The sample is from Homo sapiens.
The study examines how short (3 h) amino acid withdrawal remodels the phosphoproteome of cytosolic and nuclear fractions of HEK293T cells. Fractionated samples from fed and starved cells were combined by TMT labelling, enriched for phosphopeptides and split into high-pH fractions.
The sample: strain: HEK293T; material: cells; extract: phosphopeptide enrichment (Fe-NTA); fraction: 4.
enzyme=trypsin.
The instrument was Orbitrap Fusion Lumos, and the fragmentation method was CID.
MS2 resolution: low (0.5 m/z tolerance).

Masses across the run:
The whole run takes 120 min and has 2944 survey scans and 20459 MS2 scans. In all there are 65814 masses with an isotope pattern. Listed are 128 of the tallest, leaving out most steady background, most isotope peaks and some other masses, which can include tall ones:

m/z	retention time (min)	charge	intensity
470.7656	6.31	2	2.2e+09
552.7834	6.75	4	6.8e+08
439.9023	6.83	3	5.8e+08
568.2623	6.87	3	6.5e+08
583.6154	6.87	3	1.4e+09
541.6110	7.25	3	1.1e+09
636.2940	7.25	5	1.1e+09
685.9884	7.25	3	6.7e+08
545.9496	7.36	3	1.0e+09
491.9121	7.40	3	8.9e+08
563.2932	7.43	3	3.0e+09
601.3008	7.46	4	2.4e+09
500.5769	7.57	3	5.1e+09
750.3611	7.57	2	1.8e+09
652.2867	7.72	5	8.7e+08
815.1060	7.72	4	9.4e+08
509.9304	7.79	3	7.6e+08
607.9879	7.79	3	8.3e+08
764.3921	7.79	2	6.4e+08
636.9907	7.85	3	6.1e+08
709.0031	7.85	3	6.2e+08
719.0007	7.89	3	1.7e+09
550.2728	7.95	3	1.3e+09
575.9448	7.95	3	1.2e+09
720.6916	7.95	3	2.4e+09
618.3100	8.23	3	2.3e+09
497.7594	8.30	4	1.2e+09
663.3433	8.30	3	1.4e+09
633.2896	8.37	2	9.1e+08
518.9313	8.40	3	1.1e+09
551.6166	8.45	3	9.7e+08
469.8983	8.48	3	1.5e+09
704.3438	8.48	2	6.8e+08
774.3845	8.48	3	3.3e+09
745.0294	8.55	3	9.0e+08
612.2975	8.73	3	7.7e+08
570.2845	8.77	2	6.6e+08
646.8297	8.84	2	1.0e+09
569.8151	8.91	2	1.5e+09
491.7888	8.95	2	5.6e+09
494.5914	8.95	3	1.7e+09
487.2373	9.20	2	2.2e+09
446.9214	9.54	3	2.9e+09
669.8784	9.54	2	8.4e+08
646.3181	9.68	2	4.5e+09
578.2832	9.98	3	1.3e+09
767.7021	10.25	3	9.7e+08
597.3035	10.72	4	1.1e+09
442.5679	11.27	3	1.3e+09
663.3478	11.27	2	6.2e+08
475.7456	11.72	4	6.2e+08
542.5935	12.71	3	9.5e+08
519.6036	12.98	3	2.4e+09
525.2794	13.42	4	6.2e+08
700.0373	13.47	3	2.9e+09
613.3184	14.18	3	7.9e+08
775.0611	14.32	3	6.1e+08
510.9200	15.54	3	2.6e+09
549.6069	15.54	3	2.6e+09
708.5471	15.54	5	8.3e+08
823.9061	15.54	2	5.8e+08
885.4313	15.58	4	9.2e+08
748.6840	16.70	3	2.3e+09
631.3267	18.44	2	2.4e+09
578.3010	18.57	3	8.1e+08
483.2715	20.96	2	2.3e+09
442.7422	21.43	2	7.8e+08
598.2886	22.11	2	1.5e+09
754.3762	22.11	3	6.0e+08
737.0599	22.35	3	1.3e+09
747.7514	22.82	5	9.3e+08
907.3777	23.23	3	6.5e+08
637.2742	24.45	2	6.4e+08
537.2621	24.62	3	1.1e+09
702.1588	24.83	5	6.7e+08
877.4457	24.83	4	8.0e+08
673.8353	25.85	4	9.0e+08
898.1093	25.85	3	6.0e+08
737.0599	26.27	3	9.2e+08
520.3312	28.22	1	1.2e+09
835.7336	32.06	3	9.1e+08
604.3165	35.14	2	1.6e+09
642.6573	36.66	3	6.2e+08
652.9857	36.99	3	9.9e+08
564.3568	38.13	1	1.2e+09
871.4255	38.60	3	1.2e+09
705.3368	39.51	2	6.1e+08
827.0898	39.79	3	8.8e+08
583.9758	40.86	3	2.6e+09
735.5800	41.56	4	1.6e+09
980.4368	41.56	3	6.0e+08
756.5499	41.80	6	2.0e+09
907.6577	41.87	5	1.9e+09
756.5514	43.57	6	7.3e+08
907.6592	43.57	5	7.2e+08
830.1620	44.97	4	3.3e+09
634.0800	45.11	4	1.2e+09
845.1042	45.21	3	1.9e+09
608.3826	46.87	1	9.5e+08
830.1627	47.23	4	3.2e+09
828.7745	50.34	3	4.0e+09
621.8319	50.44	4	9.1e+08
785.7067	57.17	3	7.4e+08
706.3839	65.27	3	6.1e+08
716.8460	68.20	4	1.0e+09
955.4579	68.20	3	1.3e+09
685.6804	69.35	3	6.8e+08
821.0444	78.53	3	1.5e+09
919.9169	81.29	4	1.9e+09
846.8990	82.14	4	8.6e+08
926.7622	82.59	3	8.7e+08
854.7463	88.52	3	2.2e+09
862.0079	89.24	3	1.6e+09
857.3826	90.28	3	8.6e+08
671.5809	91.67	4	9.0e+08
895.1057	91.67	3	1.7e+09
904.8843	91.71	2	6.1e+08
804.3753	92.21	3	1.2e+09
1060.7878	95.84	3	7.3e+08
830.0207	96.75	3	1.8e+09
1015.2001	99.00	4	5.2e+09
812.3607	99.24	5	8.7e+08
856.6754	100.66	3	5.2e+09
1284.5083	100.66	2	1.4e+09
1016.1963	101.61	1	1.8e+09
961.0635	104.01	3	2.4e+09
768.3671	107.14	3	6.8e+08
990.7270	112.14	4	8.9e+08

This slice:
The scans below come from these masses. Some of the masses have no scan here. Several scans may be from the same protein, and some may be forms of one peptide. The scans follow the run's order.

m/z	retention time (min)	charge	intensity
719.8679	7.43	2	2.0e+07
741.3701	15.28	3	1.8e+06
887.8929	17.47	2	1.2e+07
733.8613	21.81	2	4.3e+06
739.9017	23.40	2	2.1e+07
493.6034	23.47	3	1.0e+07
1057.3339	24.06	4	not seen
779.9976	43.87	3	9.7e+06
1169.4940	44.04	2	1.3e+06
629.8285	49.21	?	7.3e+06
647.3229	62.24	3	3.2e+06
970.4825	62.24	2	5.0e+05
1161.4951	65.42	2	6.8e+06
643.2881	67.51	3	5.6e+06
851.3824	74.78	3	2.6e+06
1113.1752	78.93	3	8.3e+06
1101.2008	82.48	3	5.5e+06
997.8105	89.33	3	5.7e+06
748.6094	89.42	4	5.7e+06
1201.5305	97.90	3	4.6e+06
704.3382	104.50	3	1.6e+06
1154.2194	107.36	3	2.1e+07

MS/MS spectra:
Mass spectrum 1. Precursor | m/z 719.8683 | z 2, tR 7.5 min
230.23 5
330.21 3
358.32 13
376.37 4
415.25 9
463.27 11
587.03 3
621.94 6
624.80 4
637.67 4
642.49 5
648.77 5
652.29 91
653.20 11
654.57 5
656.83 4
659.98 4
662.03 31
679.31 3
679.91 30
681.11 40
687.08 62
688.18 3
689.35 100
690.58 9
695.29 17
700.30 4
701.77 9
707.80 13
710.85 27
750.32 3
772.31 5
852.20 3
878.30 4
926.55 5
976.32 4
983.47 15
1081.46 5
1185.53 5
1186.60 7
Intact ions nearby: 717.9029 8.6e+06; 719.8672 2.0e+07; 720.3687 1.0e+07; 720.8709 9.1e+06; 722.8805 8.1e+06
Peak assignments: y_4 689.35, b_5-98 652.29, precursor-18(2+) 710.85, y_8-98 983.47, b_1 or y_1-18 358.32, y_2 463.27, b_5-98 iso1 653.20, b_2 415.25, y_7-98 926.55, y_5-98 772.31, y_8 1081.46, y_1 376.37, b_7-98 878.30, b_7 976.32, b_5 750.32, a_1 330.21
Proposed sequence: (tmt)-QGPGT(ph)PESK(tmt) - very high
Protein: Nuclear mitotic apparatus protein 1 (NUMA1, Q14980)

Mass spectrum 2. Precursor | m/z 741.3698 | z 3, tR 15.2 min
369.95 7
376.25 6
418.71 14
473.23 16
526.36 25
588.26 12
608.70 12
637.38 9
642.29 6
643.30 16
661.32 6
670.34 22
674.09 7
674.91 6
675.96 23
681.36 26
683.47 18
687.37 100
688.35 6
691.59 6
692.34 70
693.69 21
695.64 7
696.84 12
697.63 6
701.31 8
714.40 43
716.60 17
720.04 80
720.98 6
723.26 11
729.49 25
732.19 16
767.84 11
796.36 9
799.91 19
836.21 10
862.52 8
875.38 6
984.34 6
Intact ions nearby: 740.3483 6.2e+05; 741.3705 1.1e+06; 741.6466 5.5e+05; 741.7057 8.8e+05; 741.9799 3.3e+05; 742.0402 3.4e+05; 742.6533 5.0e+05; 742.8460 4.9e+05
Peak assignments: b_3-98 526.36, y_10(2+) 693.69, y_12(2+) 799.91, y_2 473.23, b_5(2+) 418.71, b_5 836.21, y_9(2+) 637.38, y_5 862.52, b_5-98(2+) 369.95, y_1 376.25
Proposed sequence: (tmt)-ARS(ph)PDLGPQEQM(ox)NPK(tmt) - very high
Protein: Zinc finger and SCAN domain-containing protein 29 (ZSCAN29, Q8IWY8)

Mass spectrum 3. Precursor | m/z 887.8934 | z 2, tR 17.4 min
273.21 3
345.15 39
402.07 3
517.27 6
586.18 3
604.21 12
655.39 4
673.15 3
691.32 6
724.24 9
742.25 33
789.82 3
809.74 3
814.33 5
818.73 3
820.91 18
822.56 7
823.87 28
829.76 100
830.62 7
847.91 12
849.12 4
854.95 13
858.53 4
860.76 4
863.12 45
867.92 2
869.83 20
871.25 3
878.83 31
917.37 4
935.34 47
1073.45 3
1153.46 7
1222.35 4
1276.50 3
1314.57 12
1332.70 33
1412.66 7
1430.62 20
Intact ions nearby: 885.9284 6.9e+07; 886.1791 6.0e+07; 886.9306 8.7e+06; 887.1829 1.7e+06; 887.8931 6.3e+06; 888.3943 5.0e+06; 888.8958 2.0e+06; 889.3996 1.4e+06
Peak assignments: y_9 935.34, b_1 345.15, b_6-98 742.25, y_14-98 1332.70, precursor-18(2+) 878.83, y_14 1430.62, y_6 604.21, y_14-18 1412.66, b_9-18 1153.46, y_7 691.32, y_5 517.27, b_5-18 655.39, y_9-18 917.37, y_12 1276.50, b_9-98 1073.45
Proposed sequence: (tmt)-N(deam)GPSSS(ph)PFSSPASSR - moderate
Protein: Nuclear envelope pore membrane protein POM 121 (POM121, Q96HA1) (or a close relative), if the peptide is right

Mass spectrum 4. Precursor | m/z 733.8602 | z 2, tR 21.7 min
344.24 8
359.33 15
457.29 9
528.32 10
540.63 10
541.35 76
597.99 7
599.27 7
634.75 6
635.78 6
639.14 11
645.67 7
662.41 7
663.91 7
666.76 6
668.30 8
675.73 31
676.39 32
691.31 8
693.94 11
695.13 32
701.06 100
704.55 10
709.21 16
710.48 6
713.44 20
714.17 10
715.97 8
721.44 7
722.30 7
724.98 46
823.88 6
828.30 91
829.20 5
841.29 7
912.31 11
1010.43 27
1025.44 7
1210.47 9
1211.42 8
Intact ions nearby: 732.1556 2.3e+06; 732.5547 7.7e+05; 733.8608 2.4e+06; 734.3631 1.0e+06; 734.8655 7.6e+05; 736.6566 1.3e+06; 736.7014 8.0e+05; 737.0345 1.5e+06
Peak assignments: b_6 828.30, y_5-98 541.35, precursor-18(2+) 724.98, y_9 1010.43, b_5 713.44, y_3 359.33, y_5 639.14, y_9-98 912.31, b_3 528.32, b_2 457.29, b_1 344.24, y_8-98 841.29, y_10-98 1025.44, b_4 599.27, b_6 iso1 829.20
Proposed sequence: (tmt)-NLAANDLS(ph)PSR - very high
Protein: 5-cytosine rRNA methyltransferase NSUN4 (NSUN4, Q96CB9)

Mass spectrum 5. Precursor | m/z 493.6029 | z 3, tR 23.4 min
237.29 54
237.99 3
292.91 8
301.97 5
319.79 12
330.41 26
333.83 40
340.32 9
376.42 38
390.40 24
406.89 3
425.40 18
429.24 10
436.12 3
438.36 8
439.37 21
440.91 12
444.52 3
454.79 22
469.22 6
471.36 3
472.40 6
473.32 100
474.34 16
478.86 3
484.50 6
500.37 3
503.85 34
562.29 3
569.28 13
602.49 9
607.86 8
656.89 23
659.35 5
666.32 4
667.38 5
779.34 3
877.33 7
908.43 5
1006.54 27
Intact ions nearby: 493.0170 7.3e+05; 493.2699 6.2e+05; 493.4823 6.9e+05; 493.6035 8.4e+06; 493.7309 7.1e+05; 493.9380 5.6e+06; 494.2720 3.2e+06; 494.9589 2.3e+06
Peak assignments: y_2 473.32, y_2(2+) 237.29, b_5-98(2+) 333.83, y_1 376.42, b_7(2+) 503.85, b_7 1006.54, a_1 330.41, b_6-98(2+) 390.40, b_7-98(2+) 454.79, b_6(2+) 439.37, y_2 iso1 474.34, b_4-98 569.28, b_2 429.24, y_3 602.49, b_6 877.33, a_3 472.40, b_7-98 908.43, y_3(2+) 301.97, b_4 667.38, b_5-98 666.32, y_5(2+) 406.89, b_3 500.37
Proposed sequence: (tmt)-QAAS(ph)PLEPK(tmt) - very high
Protein: Nuclear mitotic apparatus protein 1 (NUMA1, Q14980)

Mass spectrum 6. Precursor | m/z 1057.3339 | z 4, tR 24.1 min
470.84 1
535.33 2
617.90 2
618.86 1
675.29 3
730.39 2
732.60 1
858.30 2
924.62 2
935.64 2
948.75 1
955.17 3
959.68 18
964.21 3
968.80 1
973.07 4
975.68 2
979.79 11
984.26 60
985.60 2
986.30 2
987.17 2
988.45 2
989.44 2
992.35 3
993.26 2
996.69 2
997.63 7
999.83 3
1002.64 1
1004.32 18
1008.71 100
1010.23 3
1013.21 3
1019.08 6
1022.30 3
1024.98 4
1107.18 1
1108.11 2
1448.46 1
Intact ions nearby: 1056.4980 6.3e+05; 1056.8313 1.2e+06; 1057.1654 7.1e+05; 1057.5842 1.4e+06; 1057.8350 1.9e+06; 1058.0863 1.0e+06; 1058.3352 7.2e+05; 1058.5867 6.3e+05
Peak assignments: no assignments
Proposed sequence: unknown

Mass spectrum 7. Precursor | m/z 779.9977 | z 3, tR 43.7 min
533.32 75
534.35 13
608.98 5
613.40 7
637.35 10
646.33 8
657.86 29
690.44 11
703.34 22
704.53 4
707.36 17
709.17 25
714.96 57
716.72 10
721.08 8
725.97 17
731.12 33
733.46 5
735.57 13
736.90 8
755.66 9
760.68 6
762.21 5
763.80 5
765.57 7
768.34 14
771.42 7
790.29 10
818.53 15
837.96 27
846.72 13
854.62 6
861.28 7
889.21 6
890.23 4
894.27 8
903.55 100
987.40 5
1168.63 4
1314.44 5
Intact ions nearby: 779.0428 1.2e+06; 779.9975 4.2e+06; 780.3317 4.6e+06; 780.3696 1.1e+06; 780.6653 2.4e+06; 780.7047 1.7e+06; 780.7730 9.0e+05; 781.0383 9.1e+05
Peak assignments: b_15(2+) 903.55, y_5 533.32, b_10(2+) 657.86, b_14-18(2+) 837.96, y_7 703.34, b_5-98 707.36, b_12-98(2+) 725.97, b_13(2+) 818.53, y_5 iso1 534.35, b_14(2+) 846.72, b_11-98(2+) 690.44, y_8 790.29, y_6 646.33, b_15-18(2+) 894.27, y_9 861.28, b_15-98(2+) 854.62, b_10 1314.44, b_10-98(2+) 608.98, b_7-98 987.40, y_7 iso1 704.53
Proposed sequence: (tmt)-SS(ph)SM(ox)SS(ph)LTGAYASGIPSSSR - very low; alternatively (tmt)-SSS(ph)M(ox)SS(ph)LTGAYASGIPSSSR - very low; alternatively (tmt)-SSSM(ox)S(ph)S(ph)LTGAYASGIPSSSR - very low; alternatively (tmt)-S(ph)SSM(ox)SS(ph)LTGAYASGIPSSSR - very low
Protein: Nuclear envelope pore membrane protein POM 121 (POM121, Q96HA1), if the peptide is right

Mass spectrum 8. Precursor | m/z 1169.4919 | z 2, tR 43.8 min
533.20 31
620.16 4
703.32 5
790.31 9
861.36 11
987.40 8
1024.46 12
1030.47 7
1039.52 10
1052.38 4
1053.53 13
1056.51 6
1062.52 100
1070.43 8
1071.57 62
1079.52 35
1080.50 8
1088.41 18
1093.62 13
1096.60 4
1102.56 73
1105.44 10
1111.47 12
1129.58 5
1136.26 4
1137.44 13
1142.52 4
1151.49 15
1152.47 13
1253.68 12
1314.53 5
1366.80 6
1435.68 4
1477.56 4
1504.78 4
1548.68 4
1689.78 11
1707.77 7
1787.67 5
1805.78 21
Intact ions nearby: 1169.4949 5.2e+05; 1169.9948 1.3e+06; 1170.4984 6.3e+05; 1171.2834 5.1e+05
Peak assignments: y_5 533.20, b_15 1805.78, b_8-98 1088.41, y_12 1152.47, y_13 1253.68, y_10 1024.46, y_9 861.36, y_8 790.31, b_7-98 987.40, b_15-98 1707.77, y_14 1366.80, y_7 703.32, b_10 1314.53, b_15-18 1787.67, b_12 1548.68, b_11 1477.56, y_15-98 1435.68, b_4-98 620.16
Proposed sequence: (tmt)-S(ph)SSM(ox)SS(ph)LTGAYASGIPSSSR - very low; alternatively (tmt)-SS(ph)SM(ox)SS(ph)LTGAYASGIPSSSR - very low; alternatively (tmt)-SSS(ph)M(ox)SS(ph)LTGAYASGIPSSSR - very low; alternatively (tmt)-SSSM(ox)S(ph)S(ph)LTGAYASGIPSSSR - very low
Protein: Nuclear envelope pore membrane protein POM 121 (POM121, Q96HA1), if the peptide is right

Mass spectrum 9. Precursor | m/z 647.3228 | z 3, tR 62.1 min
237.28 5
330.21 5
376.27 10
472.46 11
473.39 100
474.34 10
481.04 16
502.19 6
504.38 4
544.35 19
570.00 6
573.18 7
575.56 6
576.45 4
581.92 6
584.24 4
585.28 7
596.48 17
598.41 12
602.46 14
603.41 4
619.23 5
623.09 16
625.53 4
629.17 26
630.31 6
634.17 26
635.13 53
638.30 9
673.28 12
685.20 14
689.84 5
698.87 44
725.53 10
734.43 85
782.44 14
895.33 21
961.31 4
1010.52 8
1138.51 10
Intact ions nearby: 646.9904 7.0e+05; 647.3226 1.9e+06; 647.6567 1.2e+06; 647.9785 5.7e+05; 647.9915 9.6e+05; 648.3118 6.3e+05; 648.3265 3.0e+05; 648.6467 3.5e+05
Peak assignments: y_2 473.39, b_10(2+) 734.43, b_9(2+) 698.87, b_8(2+) 634.17, b_5 895.33, y_3 544.35, b_3 596.48, b_4 782.44, b_10-98(2+) 685.20, y_4 or y_9(2+) 673.28, b_10-18(2+) 725.53, y_2 iso1 474.34, y_1 376.27, b_7 1138.51, b_6 1010.52, b_8-98(2+) 585.28, b_7(2+) 570.00, b_9-18(2+) 689.84, y_2(2+) 237.28, b_8-18(2+) 625.53
Proposed sequence: (tmt)-S(ph)AQWLDQEEAPK(tmt) - very high
Protein: Histone-lysine N-methyltransferase SETMAR (SETMAR, Q53H47)

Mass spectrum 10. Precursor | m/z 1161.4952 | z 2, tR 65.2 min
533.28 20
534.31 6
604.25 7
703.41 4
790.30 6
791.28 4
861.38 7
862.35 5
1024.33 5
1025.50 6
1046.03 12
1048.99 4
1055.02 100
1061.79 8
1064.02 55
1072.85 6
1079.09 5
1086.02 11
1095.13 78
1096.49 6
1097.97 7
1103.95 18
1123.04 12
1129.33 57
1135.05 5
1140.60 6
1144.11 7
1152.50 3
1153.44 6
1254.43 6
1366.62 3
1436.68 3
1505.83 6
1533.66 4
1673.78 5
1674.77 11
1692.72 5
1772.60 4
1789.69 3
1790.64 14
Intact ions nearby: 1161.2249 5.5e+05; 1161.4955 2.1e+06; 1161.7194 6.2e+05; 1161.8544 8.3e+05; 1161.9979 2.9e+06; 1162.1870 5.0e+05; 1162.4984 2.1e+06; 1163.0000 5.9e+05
Peak assignments: y_11 1095.13, b_9-98 1129.33, y_5 533.28, b_4-98 604.25, y_9 861.38, y_5 iso1 534.31, y_8 790.30, y_10 1024.33, y_7 703.41, y_15 1533.66, b_15-17 1772.60, y_8 iso1 791.28, y_14 1366.62, b_15 1789.69
Proposed sequence: (tmt)-S(ph)SSMSS(ph)LTGAYASGIPSSSR - very low; alternatively (tmt)-SSS(ph)MSS(ph)LTGAYASGIPSSSR - very low; alternatively (tmt)-SS(ph)SMSS(ph)LTGAYASGIPSSSR - very low; alternatively (tmt)-S(ph)SSMS(ph)SLTGAYASGIPSSSR - very low
Protein: Nuclear envelope pore membrane protein POM 121 (POM121, Q96HA1), if the peptide is right

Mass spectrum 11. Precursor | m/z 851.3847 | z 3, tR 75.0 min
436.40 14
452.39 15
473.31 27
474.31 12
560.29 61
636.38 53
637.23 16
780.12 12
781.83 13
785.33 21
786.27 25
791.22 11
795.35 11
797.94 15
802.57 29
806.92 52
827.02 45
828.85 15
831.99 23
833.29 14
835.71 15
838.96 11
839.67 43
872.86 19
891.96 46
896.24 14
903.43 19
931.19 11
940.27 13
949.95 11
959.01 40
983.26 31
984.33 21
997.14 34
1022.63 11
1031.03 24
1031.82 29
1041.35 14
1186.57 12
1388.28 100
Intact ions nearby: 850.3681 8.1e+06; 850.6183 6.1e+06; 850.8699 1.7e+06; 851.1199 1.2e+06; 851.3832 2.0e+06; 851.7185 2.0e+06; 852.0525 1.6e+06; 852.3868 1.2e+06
Peak assignments: y_6 636.38, b_15(2+) 959.01, b_6 983.26, y_15(2+) 785.33, b_6 iso1 984.33, y_9 903.43, y_6 iso1 637.23, y_9(2+) or a_2 452.39, y_16(2+) 828.85, b_5 896.24, y_4 436.40, y_16-98(2+) 780.12, b_4 795.35, b_15-18(2+) 949.95
Proposed sequence: (tmt)-YSEWTSPAEDSS(ph)PGISLSSSR - low; alternatively (tmt)-YSEWTSPAEDS(ph)SPGISLSSSR - low; alternatively (tmt)-YSEWTS(ph)PAEDSSPGISLSSSR - very low
Protein: RecQ-like DNA helicase BLM (BLM, P54132)

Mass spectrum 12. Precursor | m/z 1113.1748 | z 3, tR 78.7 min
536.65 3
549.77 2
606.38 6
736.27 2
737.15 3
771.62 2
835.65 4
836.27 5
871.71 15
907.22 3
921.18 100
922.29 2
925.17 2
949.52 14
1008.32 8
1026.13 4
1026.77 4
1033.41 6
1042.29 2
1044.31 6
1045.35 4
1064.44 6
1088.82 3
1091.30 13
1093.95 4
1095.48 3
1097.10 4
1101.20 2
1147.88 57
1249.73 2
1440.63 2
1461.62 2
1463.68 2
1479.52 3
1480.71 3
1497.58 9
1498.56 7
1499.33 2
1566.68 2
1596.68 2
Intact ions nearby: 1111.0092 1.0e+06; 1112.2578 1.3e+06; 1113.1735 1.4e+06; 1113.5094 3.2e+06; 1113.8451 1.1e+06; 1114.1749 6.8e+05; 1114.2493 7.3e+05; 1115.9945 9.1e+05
Peak assignments: b_15(2+) 921.18, b_20(2+) 1147.88, b_14(2+) 871.71, b_16(2+) 949.52, b_19(2+) 1091.30, y_15 1497.58, y_15 iso1 1498.56, y_10 1044.31, b_18(2+) 1033.41, y_10 iso1 1045.35, y_15-18 1479.52, y_15-18 iso1 1480.71, y_16 1596.68, b_8(2+) 549.77, y_14 1440.63
Proposed sequence: (tmt)-YTELPHGAISEDQAVGPADIPC(triox)DSTGQTST - very low
Protein: dCTP pyrophosphatase 1 (DCTPP1, Q9H773), if the peptide is right

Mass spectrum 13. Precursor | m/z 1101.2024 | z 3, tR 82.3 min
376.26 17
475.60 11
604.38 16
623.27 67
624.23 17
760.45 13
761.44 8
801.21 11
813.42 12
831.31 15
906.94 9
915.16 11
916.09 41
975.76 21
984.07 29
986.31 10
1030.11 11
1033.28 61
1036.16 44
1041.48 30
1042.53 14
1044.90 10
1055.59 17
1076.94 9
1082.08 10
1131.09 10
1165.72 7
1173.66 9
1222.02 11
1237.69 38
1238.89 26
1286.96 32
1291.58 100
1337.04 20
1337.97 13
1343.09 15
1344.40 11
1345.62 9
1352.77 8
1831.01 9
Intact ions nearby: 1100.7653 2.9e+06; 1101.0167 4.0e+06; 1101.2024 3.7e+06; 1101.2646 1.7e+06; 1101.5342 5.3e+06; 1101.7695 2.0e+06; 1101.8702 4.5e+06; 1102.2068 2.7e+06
Peak assignments: y_23(2+) 1291.58, b_4-98 623.27, b_17(2+) 1033.28, y_10 1237.69, y_8 1041.48, b_17-98(2+) 984.07, b_16(2+) 975.76, b_4-98 iso1 624.23, y_1 376.26, y_6 831.31, y_8 iso1 1042.53, y_6-18 813.42, b_5-17 801.21, b_6 915.16, b_19(2+) 1131.09, y_11 1352.77
Proposed sequence: (tmt)-GPRT(ph)PPGPPPPDDDEDDPVPLPVSGDK(tmt) - high
Protein: Protein virilizer homolog (VIRMA, Q69YN4)

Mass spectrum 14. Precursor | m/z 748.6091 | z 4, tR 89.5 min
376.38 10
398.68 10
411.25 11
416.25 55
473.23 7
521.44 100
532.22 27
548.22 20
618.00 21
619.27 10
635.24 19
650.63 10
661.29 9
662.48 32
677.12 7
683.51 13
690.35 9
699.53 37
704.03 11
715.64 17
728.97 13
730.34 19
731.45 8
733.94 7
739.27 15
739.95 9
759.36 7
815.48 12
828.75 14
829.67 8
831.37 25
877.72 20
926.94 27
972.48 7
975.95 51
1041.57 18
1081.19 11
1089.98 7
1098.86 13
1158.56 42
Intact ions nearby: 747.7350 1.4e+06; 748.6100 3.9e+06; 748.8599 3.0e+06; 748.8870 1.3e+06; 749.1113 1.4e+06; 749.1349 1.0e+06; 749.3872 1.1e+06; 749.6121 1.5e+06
Against scan 13, this peptide measures about 310.18 Da lighter. Recurring here: scan 13's y_6 and y_8. Shifted by that mass, divided by the ion's charge: that scan's b_19(2+) to 975.95 (b_16(2+) here).
Peak assignments: y_8(2+) 521.44, y_6(2+) 416.25, b_16(2+) 975.95, y_6 831.37, y_3 548.22, b_14(2+) or b_15-98(2+) 877.72, y_4 635.24, y_8 1041.57, b_14-98(2+) 828.75, b_1 411.25, b_18(2+) 1081.19, y_10(2+) 619.27, b_5-98 661.29, y_2-18 473.23, y_11(2+) 677.12, b_5 759.36
Proposed sequence: (tmt)-T(ph)PPGPPPPDDDEDDPVPLPVSGDK(tmt) - very high
Protein: Protein virilizer homolog (VIRMA, Q69YN4)

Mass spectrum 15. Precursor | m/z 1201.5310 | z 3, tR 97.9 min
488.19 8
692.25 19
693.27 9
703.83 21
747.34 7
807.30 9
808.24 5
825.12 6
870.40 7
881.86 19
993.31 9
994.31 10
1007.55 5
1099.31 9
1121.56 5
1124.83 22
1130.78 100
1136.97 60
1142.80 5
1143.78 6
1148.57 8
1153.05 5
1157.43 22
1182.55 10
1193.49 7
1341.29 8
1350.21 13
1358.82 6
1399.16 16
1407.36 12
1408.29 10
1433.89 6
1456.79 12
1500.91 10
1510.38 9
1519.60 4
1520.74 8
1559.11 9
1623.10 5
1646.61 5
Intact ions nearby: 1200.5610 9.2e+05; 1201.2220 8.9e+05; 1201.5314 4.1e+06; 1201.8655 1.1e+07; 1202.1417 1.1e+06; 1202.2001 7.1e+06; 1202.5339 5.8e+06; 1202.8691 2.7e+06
Peak assignments: b_11(2+) 703.83, y_6 692.25, b_15-98(2+) 881.86, b_26-98(2+) 1407.36, y_7 807.30, y_6 iso1 693.27, y_21(2+) or b_20-98(2+) 1099.31, y_9 993.31, y_4 488.19, b_24(2+) 1341.29, b_6 870.40, y_11 1193.49, b_14-98(2+) 825.12, y_7 iso1 808.24, b_7 1007.55, y_15 1519.60
Proposed sequence: (tmt)-SQLQALHIGLDSSS(ph)IGS(ph)GPGDAEADDGFPESR - very low; alternatively (tmt)-SQLQALHIGLDSS(ph)SIGS(ph)GPGDAEADDGFPESR - very low; alternatively (tmt)-SQLQALHIGLDS(ph)SSIGS(ph)GPGDAEADDGFPESR - very low; alternatively (tmt)-SQLQALHIGLDSS(ph)S(ph)IGSGPGDAEADDGFPESR - very low
Protein: Rho-associated protein kinase 2 (ROCK2, O75116), if the peptide is right

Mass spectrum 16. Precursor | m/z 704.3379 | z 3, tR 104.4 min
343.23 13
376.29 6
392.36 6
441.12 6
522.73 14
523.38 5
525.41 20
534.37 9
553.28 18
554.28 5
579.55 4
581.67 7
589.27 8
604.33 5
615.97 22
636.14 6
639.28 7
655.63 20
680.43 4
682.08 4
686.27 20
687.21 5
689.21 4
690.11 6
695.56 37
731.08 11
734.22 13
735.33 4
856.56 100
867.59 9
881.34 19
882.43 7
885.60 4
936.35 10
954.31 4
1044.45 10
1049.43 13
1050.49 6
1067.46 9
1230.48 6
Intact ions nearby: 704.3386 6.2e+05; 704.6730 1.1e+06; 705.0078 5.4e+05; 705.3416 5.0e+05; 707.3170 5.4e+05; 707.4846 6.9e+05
Peak assignments: b_6-98 856.56, b_8(2+) 615.97, b_7-18(2+) 525.41, y_7 881.34, y_5 553.28, y_8(2+) 522.73, b_7-18 1049.43, y_3 343.23, y_6 734.22, b_10-98(2+) 731.08, y_8 1044.45, b_6-18 936.35, b_7(2+) 534.37, b_7 1067.46, y_7 iso1 882.43, y_7-98(2+) 392.36, y_7(2+) 441.12, b_8 1230.48, b_7-18 iso1 1050.49, y_5 iso1 554.28, y_6 iso1 735.33, b_9-18(2+) 680.43, b_6 954.31, b_9(2+) 689.21
Proposed sequence: (tmt)-VES(ph)LESLYFT(ph)PIPAR - high
Protein: Nuclear mitotic apparatus protein 1 (NUMA1, Q14980)

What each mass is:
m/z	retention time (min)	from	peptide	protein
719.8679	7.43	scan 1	(tmt)-QGPGT(ph)PESK(tmt)	NUMA1
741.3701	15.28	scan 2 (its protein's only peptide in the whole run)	(tmt)-ARS(ph)PDLGPQEQM(ox)NPK(tmt)	ZSCAN29 (rests on one peptide)
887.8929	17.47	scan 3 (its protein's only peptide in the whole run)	(tmt)-N(deam)GPSSS(ph)PFSSPASSR (uncertain)	POM121 (or a close relative), if the peptide is right (rests on one peptide)
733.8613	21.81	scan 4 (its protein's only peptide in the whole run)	(tmt)-NLAANDLS(ph)PSR	NSUN4 (rests on one peptide)
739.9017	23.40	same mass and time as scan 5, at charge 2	(tmt)-QAAS(ph)PLEPK(tmt)	NUMA1
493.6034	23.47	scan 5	(tmt)-QAAS(ph)PLEPK(tmt)	NUMA1
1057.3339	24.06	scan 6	not assigned	-
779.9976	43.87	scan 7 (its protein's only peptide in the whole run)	(tmt)-SS(ph)SM(ox)SS(ph)LTGAYASGIPSSSR (only a guess)	POM121, if the peptide is right (rests on one peptide)
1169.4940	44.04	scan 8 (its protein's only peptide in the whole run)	(tmt)-S(ph)SSM(ox)SS(ph)LTGAYASGIPSSSR (only a guess)	POM121, if the peptide is right (rests on one peptide)
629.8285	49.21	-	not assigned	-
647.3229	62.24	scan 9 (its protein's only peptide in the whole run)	(tmt)-S(ph)AQWLDQEEAPK(tmt)	SETMAR (rests on one peptide)
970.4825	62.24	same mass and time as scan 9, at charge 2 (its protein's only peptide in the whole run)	(tmt)-S(ph)AQWLDQEEAPK(tmt)	SETMAR (rests on one peptide)
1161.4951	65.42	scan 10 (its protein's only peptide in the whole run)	(tmt)-S(ph)SSMSS(ph)LTGAYASGIPSSSR (only a guess)	POM121, if the peptide is right (rests on one peptide)
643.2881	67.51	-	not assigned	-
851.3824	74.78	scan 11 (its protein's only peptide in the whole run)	(tmt)-YSEWTSPAEDSS(ph)PGISLSSSR (site uncertain)	BLM (rests on one peptide)
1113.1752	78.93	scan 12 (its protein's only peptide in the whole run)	(tmt)-YTELPHGAISEDQAVGPADIPC(triox)DSTGQTST (only a guess)	DCTPP1, if the peptide is right (rests on one peptide)
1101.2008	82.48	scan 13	(tmt)-GPRT(ph)PPGPPPPDDDEDDPVPLPVSGDK(tmt)	VIRMA
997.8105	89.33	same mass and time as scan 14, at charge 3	(tmt)-T(ph)PPGPPPPDDDEDDPVPLPVSGDK(tmt)	VIRMA
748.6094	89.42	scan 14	(tmt)-T(ph)PPGPPPPDDDEDDPVPLPVSGDK(tmt)	VIRMA
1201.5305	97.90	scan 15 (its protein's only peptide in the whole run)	(tmt)-SQLQALHIGLDSSS(ph)IGS(ph)GPGDAEADDGFPESR (only a guess)	ROCK2, if the peptide is right (rests on one peptide)
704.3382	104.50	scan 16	(tmt)-VES(ph)LESLYFT(ph)PIPAR	NUMA1
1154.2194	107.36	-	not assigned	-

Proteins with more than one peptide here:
- Scans 1, 5 and 16: 3 peptides of Nuclear mitotic apparatus protein 1 (NUMA1, Q14980). These scans cover residues 268-276, 1767-1781 and 1996-2004 of its 2115 residues.
- Scans 13 and 14: 2 peptides of Protein virilizer homolog (VIRMA, Q69YN4). These scans cover residues 181-207 of its 1812 residues.